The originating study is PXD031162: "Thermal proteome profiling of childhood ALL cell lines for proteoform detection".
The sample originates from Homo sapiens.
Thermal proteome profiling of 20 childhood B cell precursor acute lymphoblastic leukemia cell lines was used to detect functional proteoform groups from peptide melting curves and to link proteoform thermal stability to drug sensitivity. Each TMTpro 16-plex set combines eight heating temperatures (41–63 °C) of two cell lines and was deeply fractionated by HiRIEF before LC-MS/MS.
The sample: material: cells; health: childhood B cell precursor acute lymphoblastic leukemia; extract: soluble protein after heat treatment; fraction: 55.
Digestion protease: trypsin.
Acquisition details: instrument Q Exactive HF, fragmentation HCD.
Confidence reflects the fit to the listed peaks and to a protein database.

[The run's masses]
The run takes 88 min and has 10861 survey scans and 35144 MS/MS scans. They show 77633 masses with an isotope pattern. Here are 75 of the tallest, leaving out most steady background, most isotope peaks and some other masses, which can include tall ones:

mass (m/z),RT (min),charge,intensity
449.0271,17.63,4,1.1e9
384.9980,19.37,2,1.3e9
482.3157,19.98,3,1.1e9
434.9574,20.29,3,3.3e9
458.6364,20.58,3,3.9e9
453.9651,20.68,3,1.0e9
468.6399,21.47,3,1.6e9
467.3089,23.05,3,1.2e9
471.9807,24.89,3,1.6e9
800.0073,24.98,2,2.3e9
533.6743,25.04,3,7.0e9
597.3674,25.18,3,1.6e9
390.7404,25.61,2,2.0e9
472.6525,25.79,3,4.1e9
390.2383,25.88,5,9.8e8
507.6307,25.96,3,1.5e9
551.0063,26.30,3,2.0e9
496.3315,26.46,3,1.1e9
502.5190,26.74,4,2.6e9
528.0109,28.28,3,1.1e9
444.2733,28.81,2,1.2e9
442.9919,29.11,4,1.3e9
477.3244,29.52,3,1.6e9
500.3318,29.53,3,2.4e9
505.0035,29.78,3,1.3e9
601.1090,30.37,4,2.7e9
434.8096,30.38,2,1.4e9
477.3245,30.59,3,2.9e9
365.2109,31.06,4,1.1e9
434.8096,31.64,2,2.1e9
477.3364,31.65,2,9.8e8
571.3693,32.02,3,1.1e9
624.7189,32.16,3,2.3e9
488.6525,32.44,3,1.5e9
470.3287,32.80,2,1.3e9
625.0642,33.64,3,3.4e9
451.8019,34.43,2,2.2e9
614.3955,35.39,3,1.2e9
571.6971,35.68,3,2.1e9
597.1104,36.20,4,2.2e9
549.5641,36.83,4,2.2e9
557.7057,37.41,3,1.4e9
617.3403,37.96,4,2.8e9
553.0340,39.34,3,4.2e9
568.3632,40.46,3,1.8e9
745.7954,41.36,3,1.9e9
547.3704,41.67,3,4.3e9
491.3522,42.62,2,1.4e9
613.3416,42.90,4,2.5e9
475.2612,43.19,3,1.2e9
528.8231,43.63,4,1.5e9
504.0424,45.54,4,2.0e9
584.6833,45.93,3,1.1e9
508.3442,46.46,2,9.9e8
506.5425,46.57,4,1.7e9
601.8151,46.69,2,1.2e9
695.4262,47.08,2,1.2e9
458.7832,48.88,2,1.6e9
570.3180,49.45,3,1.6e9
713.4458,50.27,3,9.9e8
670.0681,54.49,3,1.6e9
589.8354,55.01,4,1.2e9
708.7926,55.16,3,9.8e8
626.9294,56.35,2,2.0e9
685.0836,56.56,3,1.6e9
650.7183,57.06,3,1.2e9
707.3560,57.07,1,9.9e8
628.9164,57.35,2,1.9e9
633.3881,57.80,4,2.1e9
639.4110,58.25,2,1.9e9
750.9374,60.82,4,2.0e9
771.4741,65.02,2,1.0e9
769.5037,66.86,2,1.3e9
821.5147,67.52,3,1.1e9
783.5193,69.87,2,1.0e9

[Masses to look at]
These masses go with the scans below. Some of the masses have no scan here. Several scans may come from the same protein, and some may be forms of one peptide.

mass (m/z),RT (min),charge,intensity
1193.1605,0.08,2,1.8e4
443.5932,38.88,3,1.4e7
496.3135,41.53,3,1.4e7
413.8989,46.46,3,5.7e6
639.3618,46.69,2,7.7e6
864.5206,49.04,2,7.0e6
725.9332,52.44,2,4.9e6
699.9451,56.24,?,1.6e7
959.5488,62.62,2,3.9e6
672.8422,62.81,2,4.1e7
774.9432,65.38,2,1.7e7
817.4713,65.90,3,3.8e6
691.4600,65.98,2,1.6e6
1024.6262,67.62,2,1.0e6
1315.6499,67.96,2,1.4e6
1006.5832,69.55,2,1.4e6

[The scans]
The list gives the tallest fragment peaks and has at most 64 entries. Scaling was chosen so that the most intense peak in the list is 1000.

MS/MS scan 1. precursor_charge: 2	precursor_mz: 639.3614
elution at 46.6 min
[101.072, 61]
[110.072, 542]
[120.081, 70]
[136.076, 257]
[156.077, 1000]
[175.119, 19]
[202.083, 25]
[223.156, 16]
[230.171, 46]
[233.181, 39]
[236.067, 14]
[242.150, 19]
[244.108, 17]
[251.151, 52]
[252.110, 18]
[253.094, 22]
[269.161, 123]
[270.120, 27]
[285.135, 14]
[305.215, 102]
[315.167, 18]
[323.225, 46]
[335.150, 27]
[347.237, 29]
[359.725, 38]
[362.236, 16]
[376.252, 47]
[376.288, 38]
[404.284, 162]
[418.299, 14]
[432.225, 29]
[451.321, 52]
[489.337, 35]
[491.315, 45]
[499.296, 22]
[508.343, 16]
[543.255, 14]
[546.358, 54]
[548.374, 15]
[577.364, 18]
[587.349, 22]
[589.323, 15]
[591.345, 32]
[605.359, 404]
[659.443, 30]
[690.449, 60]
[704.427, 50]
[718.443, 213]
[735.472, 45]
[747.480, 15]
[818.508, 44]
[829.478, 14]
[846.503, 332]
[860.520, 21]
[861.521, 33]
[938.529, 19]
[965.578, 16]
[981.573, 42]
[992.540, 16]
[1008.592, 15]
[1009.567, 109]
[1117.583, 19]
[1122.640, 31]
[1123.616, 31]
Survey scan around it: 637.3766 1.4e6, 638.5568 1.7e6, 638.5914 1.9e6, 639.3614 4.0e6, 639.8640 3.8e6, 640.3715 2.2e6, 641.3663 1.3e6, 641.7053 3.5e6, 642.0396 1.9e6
Assignments:
156.077 y1 +H
269.161 y2 +L
432.225 y3 +Y
404.284 b1 +(+304.21)-V
491.315 b2 +S
605.359 b3 +N
718.443 b4 +L
846.503 b5 +Q
1009.567 b6 +Y
1122.640 b7 +L
251.151 y2-H2O
543.255 y4-NH3
587.349 b3-H2O
829.478 b5-NH3
992.540 b6-NH3
376.288 a1
577.364 a3
690.449 a4
818.508 a5
981.573 a6
202.083 internal-SN
242.150 internal-LQ
315.167 internal-SNL
101.072 immonium Q
110.072 immonium H
136.076 immonium Y
305.215 intact tag
Rank 1: (+304.21)-VSNLQYLH
Conf.: secure
Other candidates: none in contention

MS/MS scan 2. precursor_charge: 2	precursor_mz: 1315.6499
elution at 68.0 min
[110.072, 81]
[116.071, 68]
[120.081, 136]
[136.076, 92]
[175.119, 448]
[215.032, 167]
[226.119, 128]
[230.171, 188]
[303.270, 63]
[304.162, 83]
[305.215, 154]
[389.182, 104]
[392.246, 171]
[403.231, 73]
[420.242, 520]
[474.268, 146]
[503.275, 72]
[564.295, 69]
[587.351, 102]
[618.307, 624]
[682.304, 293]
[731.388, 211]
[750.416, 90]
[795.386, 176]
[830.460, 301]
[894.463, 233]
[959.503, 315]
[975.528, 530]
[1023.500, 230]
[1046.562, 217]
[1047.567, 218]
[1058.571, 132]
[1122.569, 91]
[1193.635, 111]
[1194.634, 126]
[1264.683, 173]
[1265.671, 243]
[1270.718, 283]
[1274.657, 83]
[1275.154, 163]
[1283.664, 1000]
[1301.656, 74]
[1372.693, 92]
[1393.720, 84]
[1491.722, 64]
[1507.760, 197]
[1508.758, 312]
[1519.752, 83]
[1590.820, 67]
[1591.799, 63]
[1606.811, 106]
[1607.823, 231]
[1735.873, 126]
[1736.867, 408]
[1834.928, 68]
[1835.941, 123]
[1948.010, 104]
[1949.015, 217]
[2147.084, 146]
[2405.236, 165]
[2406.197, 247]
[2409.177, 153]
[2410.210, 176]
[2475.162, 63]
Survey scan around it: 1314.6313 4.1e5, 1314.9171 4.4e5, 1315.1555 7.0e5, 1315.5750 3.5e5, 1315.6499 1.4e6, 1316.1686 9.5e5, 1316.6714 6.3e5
Assignments:
175.119 y1 +R
304.162 y2 +E
403.231 y3 +V
474.268 y4 +A
587.351 y5 +L
750.416 y6 +Y
975.528 y8 +PQ
1046.562 y9 +A
1193.635 y10 +F
1264.683 y11 +A
1393.720 y12 +E
1508.758 y13 +N(+0.98)
1607.823 y14 +V
1736.867 y15 +E
1835.941 y16 +V
1949.015 y17 +L
420.242 b1 +(+304.21)-D
682.304 b3 +M(+15.99)D
795.386 b4 +L
894.463 b5 +V
1023.500 b6 +E
1122.569 b7 +V
1491.722 y13-NH3
618.307 b3-CH4SO
731.388 b4-CH4SO
830.460 b5-CH4SO
959.503 b6-CH4SO
1058.571 b7-CH4SO
392.246 a1
1283.664 precursor-CH4SO++
226.119 internal-PQ
389.182 internal-PQY
120.081 immonium F
136.076 immonium Y
305.215 intact tag
1047.567 y9 isotope
1194.634 y10 isotope
Rank 1: (+304.21)-DM(+15.99)DLVEVN(+0.98)EAFAPQYLAVER
Conf.: uncertain
Other candidates: (+304.21)-DM(+15.99)DLVEVNEAFAPQYLAVER picked at isotope +1 (uncertain)

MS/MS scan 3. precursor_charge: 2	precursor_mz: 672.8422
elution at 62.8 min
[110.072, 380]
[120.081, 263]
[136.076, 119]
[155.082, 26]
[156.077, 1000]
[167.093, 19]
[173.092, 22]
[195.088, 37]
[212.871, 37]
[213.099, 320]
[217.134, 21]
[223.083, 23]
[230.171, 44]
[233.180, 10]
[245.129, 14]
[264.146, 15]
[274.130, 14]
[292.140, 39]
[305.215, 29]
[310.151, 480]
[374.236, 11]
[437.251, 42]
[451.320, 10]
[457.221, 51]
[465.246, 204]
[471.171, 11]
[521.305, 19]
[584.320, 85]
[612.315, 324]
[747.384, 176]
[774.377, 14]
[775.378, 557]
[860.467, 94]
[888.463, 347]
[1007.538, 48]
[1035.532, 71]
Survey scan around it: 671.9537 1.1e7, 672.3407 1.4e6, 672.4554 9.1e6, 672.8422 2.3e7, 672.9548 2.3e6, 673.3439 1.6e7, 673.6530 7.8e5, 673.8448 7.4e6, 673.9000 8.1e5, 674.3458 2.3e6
Assignments:
156.077 y1 +H
213.099 y2 +G
310.151 y3 +P
457.221 y4 +F
465.246 b1 +(+304.21)-C(+57.02)
612.315 b2 +F
775.378 b3 +Y
888.463 b4 +L
1035.532 b5 +F
195.088 y2-H2O
292.140 y3-H2O
437.251 a1
584.320 a2
747.384 a3
860.467 a4
1007.538 a5
155.082 internal-PG
217.134 internal-FP-CO
245.129 internal-FP
110.072 immonium H
120.081 immonium F
136.076 immonium Y
305.215 intact tag
Rank 1: (+304.21)-C(+57.02)FYLFPGH
Conf.: secure
Other candidates: none in contention

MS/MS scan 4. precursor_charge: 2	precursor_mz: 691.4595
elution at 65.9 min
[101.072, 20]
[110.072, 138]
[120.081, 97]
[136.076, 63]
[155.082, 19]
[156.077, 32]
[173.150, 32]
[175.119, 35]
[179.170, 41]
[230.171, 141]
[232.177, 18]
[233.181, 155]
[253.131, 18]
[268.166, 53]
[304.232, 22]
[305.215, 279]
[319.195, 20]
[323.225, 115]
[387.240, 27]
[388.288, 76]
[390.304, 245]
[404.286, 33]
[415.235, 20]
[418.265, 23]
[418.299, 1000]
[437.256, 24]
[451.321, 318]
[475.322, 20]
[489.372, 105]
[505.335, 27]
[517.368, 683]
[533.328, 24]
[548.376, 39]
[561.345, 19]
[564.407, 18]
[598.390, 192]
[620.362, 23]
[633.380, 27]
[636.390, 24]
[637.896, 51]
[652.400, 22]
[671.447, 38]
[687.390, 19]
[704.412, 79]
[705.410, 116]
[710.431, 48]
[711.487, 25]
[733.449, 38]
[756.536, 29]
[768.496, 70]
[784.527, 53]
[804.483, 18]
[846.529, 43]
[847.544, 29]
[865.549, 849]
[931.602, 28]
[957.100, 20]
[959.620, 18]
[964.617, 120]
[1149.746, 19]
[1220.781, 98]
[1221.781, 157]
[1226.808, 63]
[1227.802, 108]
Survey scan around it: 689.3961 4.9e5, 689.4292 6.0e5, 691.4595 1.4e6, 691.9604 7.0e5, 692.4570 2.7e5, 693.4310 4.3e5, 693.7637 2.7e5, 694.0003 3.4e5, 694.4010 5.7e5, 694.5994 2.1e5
Assignments:
451.321 y1 +K(+304.21)
598.390 y2 +F
768.496 y4 +GL
865.549 y5 +P
964.617 y6 +V
418.299 b1 +(+304.21)-L
517.368 b2 +V
671.447 b4 +PG
784.527 b5 +L
931.602 b6 +F
390.304 a1
489.372 a2
756.536 a5
155.082 internal-PG
268.166 internal-PGL
415.235 internal-PGLF
120.081 immonium F
305.215 intact tag
Rank 1: (+304.21)-LVPGLFK(+304.21)
Conf.: secure
Other candidates: none in contention

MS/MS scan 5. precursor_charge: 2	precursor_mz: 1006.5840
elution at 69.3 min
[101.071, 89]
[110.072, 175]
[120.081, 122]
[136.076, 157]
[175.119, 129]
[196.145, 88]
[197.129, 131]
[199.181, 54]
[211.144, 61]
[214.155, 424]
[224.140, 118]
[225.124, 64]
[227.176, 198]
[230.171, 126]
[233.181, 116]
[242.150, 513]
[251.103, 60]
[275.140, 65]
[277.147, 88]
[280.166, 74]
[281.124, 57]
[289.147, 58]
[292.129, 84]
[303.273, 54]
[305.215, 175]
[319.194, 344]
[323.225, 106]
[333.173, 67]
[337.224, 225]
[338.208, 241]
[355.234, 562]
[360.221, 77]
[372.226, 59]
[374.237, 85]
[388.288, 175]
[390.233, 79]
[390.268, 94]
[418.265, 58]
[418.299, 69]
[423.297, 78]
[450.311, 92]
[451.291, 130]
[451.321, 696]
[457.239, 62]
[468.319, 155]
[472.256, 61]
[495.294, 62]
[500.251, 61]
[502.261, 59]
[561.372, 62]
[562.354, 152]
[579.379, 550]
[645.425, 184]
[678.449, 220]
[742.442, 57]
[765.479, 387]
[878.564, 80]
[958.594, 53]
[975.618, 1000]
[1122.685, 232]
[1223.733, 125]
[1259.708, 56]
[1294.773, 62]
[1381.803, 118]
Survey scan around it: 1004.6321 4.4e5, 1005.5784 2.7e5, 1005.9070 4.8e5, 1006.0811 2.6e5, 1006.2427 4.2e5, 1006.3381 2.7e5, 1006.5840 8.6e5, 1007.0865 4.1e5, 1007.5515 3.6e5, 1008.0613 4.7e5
Assignments:
451.321 y1 +K(+304.21)
579.379 y2 +Q
678.449 y3 +V
765.479 y4 +S
878.564 y5 +L
975.618 y6 +P
1122.685 y7 +F
1223.733 y8 +T
1294.773 y9 +A
1381.803 y10 +S
242.150 b2 +QI
355.234 b3 +L
468.319 b4 +L
561.372 y2-H2O
562.354 y2-NH3
958.594 y6-NH3
224.140 b2-H2O
225.124 b2-NH3
337.224 b3-H2O
338.208 b3-NH3
450.311 b4-H2O
451.291 b4-NH3
101.071 a1
214.155 a2
199.181 internal-IL-CO
211.144 internal-PL
227.176 internal-IL
251.103 internal-YS
120.081 immonium F
136.076 immonium Y
305.215 intact tag
Rank 1: QILLYSATFPLSVQK(+304.21)
Conf.: probable
Other candidates: none in contention

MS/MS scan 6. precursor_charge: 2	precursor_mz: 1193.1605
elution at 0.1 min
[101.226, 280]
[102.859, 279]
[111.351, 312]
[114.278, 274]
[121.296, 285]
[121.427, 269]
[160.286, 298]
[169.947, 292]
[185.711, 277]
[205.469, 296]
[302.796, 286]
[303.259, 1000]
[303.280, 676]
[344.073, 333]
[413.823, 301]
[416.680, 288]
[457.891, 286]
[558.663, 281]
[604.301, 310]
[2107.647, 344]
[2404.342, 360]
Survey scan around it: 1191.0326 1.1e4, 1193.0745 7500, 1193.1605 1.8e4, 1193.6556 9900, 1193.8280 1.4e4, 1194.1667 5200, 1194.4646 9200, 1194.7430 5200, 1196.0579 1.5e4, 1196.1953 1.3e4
Assignments: nothing assigned
Rank 1: no peptide assigned

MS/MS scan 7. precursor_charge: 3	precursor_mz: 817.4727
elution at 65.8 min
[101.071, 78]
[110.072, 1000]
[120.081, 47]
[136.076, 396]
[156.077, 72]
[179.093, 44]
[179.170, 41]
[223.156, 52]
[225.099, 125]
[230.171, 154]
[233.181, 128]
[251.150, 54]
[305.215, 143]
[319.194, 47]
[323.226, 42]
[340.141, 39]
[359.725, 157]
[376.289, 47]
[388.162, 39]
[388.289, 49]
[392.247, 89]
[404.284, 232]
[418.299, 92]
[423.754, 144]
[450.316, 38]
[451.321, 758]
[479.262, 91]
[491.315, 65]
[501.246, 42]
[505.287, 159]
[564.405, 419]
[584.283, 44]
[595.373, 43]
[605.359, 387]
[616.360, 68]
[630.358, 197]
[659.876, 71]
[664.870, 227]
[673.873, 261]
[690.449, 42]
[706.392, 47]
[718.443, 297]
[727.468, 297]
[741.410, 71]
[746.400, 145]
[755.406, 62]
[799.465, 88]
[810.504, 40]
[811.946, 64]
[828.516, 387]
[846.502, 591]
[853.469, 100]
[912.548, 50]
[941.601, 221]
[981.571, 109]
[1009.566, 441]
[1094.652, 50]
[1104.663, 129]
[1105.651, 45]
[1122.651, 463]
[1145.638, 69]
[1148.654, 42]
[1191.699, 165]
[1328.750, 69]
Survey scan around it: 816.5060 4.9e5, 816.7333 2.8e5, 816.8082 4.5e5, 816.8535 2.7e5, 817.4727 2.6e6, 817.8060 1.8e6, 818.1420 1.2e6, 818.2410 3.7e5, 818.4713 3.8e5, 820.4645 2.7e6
Compared with scan 1, this peptide measures about 1172.69 Da heavier. The peaks in common include that scan's b1, b2, b3, b4, b5, b6 and b7. Moved by the same mass: that scan's y1 to 1328.750 (y8 here).
Assignments:
451.321 y1 +K(+304.21)
564.405 y2 +I
727.468 y3 +Y
828.516 y4 +T
941.601 y5 +L
1104.663 y6 +Y
1191.699 y7 +S
1328.750 y8 +H
404.284 b1 +(+304.21)-V
491.315 b2 +S
605.359 b3 +N
718.443 b4 +L
846.502 b5 +Q
1009.566 b6 +Y
1122.651 b7 +L
630.358 b8++ +H
673.873 b9++ +S
755.406 b10++ +Y
811.946 b11++ +L
810.504 y4-H2O
746.400 b10-H2O++
853.469 b12-H2O++
376.289 a1
690.449 a4
981.571 a6
1094.652 a7
223.156 internal-LH-CO
225.099 internal-HS
251.150 internal-LH
388.162 internal-HSY
501.246 internal-YLHS
101.071 immonium Q
110.072 immonium H
136.076 immonium Y
305.215 intact tag
Rank 1: (+304.21)-VSNLQYLHSYLTYIK(+304.21)
Conf.: secure
Other candidates: none in contention

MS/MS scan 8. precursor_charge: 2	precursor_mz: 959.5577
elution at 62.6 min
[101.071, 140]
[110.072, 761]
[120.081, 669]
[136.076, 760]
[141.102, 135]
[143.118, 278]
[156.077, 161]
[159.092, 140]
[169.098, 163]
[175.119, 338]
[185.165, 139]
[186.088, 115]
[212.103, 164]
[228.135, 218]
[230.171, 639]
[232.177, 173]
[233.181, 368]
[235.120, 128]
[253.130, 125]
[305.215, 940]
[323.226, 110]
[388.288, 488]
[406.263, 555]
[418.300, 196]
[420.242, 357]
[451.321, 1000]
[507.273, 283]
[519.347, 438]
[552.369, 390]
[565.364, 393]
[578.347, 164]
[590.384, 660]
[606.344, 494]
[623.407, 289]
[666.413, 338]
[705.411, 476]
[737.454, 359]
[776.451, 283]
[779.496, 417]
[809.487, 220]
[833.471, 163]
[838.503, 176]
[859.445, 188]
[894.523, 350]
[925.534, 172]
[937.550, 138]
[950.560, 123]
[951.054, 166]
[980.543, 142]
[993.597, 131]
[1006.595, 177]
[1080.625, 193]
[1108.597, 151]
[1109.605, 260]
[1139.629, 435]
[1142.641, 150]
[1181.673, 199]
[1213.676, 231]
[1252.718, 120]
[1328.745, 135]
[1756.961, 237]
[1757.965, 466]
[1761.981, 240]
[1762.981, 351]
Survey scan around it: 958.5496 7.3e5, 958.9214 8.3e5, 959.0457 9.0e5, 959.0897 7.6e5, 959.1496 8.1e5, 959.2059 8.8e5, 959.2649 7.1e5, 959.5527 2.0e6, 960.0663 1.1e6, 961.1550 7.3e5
Assignments:
451.321 y1 +K(+304.21)
565.364 y2 +N
666.413 y3 +T
779.496 y4 +L
894.523 y5 +D
993.597 y6 +V
1080.625 y7 +S
1181.673 y8 +T
1328.745 y9 +F
406.263 b1 +(+304.21)-T
519.347 b2 +L
590.384 b3 +A
737.454 b4 +F
838.503 b5 +T
925.534 b6 +S
1139.629 b8 +VD
1252.718 b9 +L
1006.595 b7-H2O
950.560 precursor-H2O++
951.054 precursor-NH3++
120.081 immonium F
305.215 intact tag
Rank 1: (+304.21)-TLAFTSVDLTNK(+304.21)
Conf.: probable
Other candidates: none in contention

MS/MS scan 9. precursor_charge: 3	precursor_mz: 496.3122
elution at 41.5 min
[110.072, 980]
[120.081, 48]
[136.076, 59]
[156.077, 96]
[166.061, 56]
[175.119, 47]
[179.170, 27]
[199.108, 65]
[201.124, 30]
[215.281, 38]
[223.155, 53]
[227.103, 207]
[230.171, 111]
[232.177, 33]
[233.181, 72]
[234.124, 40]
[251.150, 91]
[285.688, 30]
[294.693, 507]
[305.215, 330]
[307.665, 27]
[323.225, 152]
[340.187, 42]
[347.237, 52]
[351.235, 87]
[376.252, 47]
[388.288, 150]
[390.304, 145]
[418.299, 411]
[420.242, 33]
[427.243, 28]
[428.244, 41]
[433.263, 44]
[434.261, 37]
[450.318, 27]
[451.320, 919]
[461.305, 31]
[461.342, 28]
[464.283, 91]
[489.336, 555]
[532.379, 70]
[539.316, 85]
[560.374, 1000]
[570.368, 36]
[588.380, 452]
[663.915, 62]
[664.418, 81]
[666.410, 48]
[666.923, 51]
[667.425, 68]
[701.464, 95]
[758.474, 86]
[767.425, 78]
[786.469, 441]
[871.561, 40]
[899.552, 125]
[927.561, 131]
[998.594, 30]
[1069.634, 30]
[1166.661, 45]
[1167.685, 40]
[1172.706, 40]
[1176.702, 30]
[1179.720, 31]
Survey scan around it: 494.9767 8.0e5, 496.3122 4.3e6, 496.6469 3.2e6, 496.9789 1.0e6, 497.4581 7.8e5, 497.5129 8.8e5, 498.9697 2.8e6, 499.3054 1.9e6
Assignments:
451.320 y1 +K(+304.21)
588.380 y2 +H
294.693 y2++
701.464 y3 +L
351.235 y3++
927.561 y5 +PE
464.283 y5++
998.594 y6 +A
1069.634 y7 +A
418.299 b1 +(+304.21)-I
489.336 b2 +A
560.374 b3 +A
786.469 b5 +PE
899.552 b6 +L
570.368 y2-H2O
390.304 a1
461.342 a2
532.379 a3
758.474 a5
871.561 a6
199.108 internal-PE-CO
223.155 internal-LH-CO
227.103 internal-PE
251.150 internal-LH
340.187 internal-PEL
110.072 immonium H
305.215 intact tag
Rank 1: (+304.21)-IAAPELHK(+304.21)
Conf.: secure
Other candidates: none in contention

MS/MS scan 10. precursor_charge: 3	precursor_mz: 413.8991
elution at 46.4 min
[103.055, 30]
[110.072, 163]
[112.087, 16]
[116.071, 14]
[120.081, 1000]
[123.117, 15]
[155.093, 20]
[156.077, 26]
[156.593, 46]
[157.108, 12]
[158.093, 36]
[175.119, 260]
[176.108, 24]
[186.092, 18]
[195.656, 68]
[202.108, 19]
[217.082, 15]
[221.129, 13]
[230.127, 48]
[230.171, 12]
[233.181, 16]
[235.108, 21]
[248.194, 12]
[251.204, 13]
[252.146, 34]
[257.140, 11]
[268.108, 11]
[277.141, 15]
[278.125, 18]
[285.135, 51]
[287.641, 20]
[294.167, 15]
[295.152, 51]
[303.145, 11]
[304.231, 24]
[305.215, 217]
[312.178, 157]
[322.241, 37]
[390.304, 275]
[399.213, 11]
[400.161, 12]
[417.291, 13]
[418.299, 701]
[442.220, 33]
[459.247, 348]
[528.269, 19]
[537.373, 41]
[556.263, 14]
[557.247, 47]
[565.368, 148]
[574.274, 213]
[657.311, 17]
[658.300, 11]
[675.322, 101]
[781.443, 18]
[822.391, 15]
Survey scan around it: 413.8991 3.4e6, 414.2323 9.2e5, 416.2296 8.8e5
Assignments:
175.119 y1 +R
312.178 y2 +H
156.593 y2++
459.247 y3 +F
230.127 y3++
574.274 y4 +N(+0.98)
287.641 y4++
675.322 y5 +T
822.391 y6 +F
418.299 b1 +(+304.21)-I
565.368 b2 +F
781.443 b4 +TN(+0.98)
157.108 y1-H2O
158.093 y1-NH3
294.167 y2-H2O
295.152 y2-NH3
442.220 y3-NH3
556.263 y4-H2O
557.247 y4-NH3
657.311 y5-H2O
658.300 y5-NH3
390.304 a1
537.373 a2
217.082 internal-TN(+0.98)
257.140 internal-FH-CO
285.135 internal-FH
400.161 internal-N(+0.98)FH
110.072 immonium H
112.087 immonium R-NH3
120.081 immonium F
305.215 intact tag
Rank 1: (+304.21)-IFTN(+0.98)FHR
Conf.: uncertain
Other candidates: (+304.21)-LFTN(+0.98)FHR (uncertain)

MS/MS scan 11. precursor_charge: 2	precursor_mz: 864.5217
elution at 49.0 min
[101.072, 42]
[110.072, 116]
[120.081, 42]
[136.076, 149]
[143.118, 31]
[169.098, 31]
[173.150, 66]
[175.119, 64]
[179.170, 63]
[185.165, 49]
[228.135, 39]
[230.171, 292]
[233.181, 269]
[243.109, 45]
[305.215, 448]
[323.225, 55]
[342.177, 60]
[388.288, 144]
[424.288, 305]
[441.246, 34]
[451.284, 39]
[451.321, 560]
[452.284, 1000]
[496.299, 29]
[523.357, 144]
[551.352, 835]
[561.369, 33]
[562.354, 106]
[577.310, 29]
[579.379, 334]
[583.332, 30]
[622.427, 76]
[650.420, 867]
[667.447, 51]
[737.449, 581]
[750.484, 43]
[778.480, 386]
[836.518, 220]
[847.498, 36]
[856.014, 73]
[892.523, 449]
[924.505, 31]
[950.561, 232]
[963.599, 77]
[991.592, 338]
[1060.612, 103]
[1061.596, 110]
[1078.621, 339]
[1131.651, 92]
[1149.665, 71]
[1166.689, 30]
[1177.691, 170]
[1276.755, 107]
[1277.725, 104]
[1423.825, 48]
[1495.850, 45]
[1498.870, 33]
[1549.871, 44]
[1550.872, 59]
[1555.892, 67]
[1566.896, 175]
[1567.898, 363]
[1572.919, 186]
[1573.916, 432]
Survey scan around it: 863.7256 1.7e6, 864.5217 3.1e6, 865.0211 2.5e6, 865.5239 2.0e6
Assignments:
451.321 y1 +K(+304.21)
579.379 y2 +Q
737.449 y4 +SA
836.518 y5 +V
950.561 y6 +N
1177.691 y8 +VQ
1276.755 y9 +V
452.284 b1 +(+304.21)-F
551.352 b2 +V
650.420 b3 +V
778.480 b4 +Q
892.523 b5 +N
991.592 b6 +V
1078.621 b7 +S
1149.665 b8 +A
1277.725 b9 +Q
561.369 y2-H2O
562.354 y2-NH3
1060.612 b7-H2O
1061.596 b7-NH3
1131.651 b8-H2O
424.288 a1
523.357 a2
622.427 a3
750.484 a4
963.599 a6
856.014 precursor-NH3++
228.135 internal-VQ
243.109 internal-QN
342.177 internal-VQN
441.246 internal-VVQN
101.072 immonium Q
120.081 immonium F
305.215 intact tag
Rank 1: (+304.21)-FVVQNVSAQK(+304.21)
Conf.: secure
Other candidates: none in contention

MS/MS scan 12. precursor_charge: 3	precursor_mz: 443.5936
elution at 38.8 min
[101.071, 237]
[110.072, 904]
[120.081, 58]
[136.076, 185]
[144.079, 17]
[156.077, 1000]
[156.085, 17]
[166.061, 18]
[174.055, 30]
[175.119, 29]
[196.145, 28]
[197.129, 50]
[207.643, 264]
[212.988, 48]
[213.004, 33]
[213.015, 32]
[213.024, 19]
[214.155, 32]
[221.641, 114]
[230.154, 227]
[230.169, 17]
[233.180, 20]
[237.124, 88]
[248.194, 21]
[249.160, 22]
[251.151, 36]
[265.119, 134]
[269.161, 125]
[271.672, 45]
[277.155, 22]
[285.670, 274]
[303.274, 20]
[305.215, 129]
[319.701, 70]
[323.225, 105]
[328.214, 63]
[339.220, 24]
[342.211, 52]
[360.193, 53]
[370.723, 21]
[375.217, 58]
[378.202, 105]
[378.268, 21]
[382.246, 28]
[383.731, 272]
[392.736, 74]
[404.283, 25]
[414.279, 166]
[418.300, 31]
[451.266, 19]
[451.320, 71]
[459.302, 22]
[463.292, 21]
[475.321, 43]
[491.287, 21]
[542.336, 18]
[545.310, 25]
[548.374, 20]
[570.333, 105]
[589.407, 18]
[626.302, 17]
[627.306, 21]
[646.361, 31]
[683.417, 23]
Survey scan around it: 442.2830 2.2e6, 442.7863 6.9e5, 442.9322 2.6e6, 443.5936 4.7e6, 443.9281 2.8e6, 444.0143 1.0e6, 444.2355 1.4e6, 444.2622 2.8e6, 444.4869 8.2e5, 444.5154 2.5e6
Assignments:
156.077 y1 +H
269.161 y2 +I
382.246 y3 +L
545.310 y4 +Y
646.361 y5 +T
221.641 b1++ +(+304.21)-H
570.333 b2 +Q
285.670 b2++
683.417 b3 +I
342.211 b3++
392.736 b4++ +T
251.151 y2-H2O
277.155 b2-NH3++
383.731 b4-H2O++
414.279 a1
542.336 a2
237.124 internal-TY-CO
265.119 internal-TY
360.193 internal-ITY-H2O
378.202 internal-ITY
491.287 internal-ITYL
101.071 immonium Q
110.072 immonium H
136.076 immonium Y
305.215 intact tag
Rank 1: (+304.21)-HQITYLIH
Conf.: secure
Other candidates: none in contention

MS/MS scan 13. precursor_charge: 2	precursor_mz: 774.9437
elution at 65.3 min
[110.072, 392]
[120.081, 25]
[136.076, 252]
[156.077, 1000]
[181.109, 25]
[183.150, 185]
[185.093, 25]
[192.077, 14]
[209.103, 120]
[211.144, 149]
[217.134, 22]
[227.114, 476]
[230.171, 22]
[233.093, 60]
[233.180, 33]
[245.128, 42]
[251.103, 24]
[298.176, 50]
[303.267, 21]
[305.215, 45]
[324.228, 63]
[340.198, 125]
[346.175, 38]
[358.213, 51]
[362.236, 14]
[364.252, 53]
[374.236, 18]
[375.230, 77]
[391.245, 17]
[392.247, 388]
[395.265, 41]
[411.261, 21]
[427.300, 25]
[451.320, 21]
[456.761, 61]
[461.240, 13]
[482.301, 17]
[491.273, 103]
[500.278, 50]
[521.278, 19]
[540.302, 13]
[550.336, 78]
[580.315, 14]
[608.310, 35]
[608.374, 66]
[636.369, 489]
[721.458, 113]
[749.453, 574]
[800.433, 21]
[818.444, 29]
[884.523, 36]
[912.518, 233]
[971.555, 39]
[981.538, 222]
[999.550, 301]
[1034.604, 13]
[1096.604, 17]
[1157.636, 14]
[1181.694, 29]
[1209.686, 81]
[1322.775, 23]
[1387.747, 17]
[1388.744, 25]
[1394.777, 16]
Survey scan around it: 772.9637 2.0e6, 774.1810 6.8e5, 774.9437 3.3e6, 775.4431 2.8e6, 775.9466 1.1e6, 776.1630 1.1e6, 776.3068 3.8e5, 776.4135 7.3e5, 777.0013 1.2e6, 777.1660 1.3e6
Assignments:
156.077 y1 +H
227.114 y2 +A
340.198 y3 +I
550.336 y5 +PI
800.433 y7 +YS
1157.636 y10 +PFI
392.247 b1 +(+304.21)-S
636.369 b3 +PF
749.453 b4 +I
912.518 b5 +Y
999.550 b6 +S
1096.604 b7 +P
1209.686 b8 +I
1322.775 b9 +I
209.103 y2-H2O
981.538 b6-H2O
364.252 a1
608.374 a3
721.458 a4
884.523 a5
971.555 a6
1181.694 a8
183.150 internal-PI-CO
185.093 internal-SP
211.144 internal-PI
217.134 internal-PF-CO
233.093 internal-YS-H2O
245.128 internal-PF
251.103 internal-YS
298.176 internal-SPI
324.228 internal-PII
358.213 internal-PFI
395.265 internal-PIIA
411.261 internal-SPII
461.240 internal-IYSP
521.278 internal-PFIY
608.310 internal-PFIYS
110.072 immonium H
120.081 immonium F
136.076 immonium Y
305.215 intact tag
Rank 1: (+304.21)-SPFIYSPIIAH
Conf.: secure
Other candidates: none in contention

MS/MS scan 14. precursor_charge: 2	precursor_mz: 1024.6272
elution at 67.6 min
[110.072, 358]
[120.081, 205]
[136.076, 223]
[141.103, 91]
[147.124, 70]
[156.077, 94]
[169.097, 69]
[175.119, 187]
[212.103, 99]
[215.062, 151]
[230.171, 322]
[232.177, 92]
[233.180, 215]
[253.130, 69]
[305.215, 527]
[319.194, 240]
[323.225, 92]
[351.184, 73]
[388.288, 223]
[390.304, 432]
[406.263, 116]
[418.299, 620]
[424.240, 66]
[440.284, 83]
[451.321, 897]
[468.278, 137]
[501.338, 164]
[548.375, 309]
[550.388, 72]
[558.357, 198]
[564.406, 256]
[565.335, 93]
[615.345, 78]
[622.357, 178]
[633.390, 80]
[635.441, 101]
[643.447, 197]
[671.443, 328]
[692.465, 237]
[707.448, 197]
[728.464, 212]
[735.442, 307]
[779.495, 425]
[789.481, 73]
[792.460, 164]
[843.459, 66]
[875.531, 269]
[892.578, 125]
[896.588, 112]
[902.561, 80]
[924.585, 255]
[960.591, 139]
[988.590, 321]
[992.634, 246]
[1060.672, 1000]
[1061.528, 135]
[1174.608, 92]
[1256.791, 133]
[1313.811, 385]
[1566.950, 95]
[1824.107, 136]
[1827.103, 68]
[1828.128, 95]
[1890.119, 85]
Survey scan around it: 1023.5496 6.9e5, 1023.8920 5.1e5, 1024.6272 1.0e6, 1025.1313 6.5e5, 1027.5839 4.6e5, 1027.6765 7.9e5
Assignments:
451.321 y1 +K(+304.21)
564.406 y2 +L
635.441 y3 +A
692.465 y4 +G
779.495 y5 +S
892.578 y6 +I
1060.672 y8 +PA
1256.791 y10 +PV
1313.811 y11 +G
418.299 b1 +(+304.21)-I
565.335 b2 +M(+15.99)
622.357 b3 +G
735.442 b4 +I
792.460 b5 +G
988.590 b7 +PV
1566.950 y14-CH4SO
501.338 b2-CH4SO
558.357 b3-CH4SO
671.443 b4-CH4SO
728.464 b5-CH4SO
924.585 b7-CH4SO
390.304 a1
707.448 a4
960.591 a7
992.634 precursor-CH4SO++
141.103 internal-PA-CO
169.097 internal-PA
305.215 intact tag
Rank 1: (+304.21)-IM(+15.99)GIGPVPAISGALK(+304.21)
Conf.: secure
Other candidates: none in contention

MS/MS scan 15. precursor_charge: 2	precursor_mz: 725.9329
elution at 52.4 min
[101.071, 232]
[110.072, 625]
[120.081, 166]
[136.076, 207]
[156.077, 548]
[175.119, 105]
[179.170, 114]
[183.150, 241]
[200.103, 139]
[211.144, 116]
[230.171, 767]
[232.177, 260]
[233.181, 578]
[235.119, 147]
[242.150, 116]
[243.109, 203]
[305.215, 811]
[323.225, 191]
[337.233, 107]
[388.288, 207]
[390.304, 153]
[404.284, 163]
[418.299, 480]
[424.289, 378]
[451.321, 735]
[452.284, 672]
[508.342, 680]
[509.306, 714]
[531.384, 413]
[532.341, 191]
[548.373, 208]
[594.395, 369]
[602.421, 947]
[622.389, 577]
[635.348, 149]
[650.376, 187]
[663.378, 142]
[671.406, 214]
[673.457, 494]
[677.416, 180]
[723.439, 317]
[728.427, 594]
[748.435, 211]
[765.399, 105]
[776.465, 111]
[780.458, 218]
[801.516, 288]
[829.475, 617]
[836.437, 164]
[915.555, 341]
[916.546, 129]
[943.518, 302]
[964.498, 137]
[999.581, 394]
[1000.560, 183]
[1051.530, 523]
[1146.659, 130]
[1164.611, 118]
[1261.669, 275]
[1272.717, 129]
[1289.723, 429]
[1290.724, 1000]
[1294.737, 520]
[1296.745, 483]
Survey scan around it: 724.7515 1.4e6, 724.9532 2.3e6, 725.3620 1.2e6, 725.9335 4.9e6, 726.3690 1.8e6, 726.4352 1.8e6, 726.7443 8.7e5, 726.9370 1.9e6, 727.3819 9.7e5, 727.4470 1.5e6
Assignments:
451.321 y1 +K(+304.21)
508.342 y2 +G
671.406 y3 +Y
728.427 y4 +G
829.475 y5 +T
999.581 y7 +GI
452.284 b1 +(+304.21)-F
509.306 b2 +G
622.389 b3 +I
723.439 b4 +T
780.458 b5 +G
943.518 b6 +Y
424.289 a1
594.395 a3
120.081 immonium F
136.076 immonium Y
305.215 intact tag
Rank 1: (+304.21)-FGITGYGK(+304.21)
Conf.: secure
Other candidates: none in contention

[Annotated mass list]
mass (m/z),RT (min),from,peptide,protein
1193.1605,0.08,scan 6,not assigned,-
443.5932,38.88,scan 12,(+304.21)-HQITYLIH,PRCC
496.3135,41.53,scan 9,(+304.21)-IAAPELHK(+304.21),PRCC
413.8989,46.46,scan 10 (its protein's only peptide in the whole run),(+304.21)-IFTN(+0.98)FHR (I or L uncertain),PITPNA (or a close relative) (rests on one peptide)
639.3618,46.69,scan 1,(+304.21)-VSNLQYLH,SRP68
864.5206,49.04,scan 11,(+304.21)-FVVQNVSAQK(+304.21),HSPH1
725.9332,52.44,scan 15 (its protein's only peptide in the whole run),(+304.21)-FGITGYGK(+304.21),FSAF1 (rests on one peptide)
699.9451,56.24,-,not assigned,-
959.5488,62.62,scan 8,(+304.21)-TLAFTSVDLTNK(+304.21),ACOT13
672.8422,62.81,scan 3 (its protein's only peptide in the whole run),(+304.21)-C(+57.02)FYLFPGH,CASP1 (rests on one peptide)
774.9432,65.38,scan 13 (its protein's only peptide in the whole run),(+304.21)-SPFIYSPIIAH,TRAPPC9 (rests on one peptide)
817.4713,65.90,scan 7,(+304.21)-VSNLQYLHSYLTYIK(+304.21),SRP68
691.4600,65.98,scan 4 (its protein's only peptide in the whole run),(+304.21)-LVPGLFK(+304.21),BMI1 (or a close relative) (rests on one peptide)
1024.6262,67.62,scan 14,(+304.21)-IM(+15.99)GIGPVPAISGALK(+304.21),ACAA2
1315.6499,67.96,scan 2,(+304.21)-DM(+15.99)DLVEVN(+0.98)EAFAPQYLAVER (uncertain),ACAA2
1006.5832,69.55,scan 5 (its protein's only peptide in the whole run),QILLYSATFPLSVQK(+304.21),DDX6 (rests on one peptide)

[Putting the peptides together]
- Scans 1 and 7: 2 peptides of Signal recognition particle subunit SRP68 (SRP68, Q9UHB9). These scans cover residues 373-387 of its 627 residues.
- Scans 2 and 14: 2 peptides of 3-ketoacyl-CoA thiolase, mitochondrial (ACAA2, P42765). These scans cover residues 291-305 and 313-332 of its 397 residues.
- Scans 9 and 12: 2 peptides of Proline-rich protein PRCC (PRCC, Q92733). These scans cover residues 147-154 and 455-462 of its 491 residues.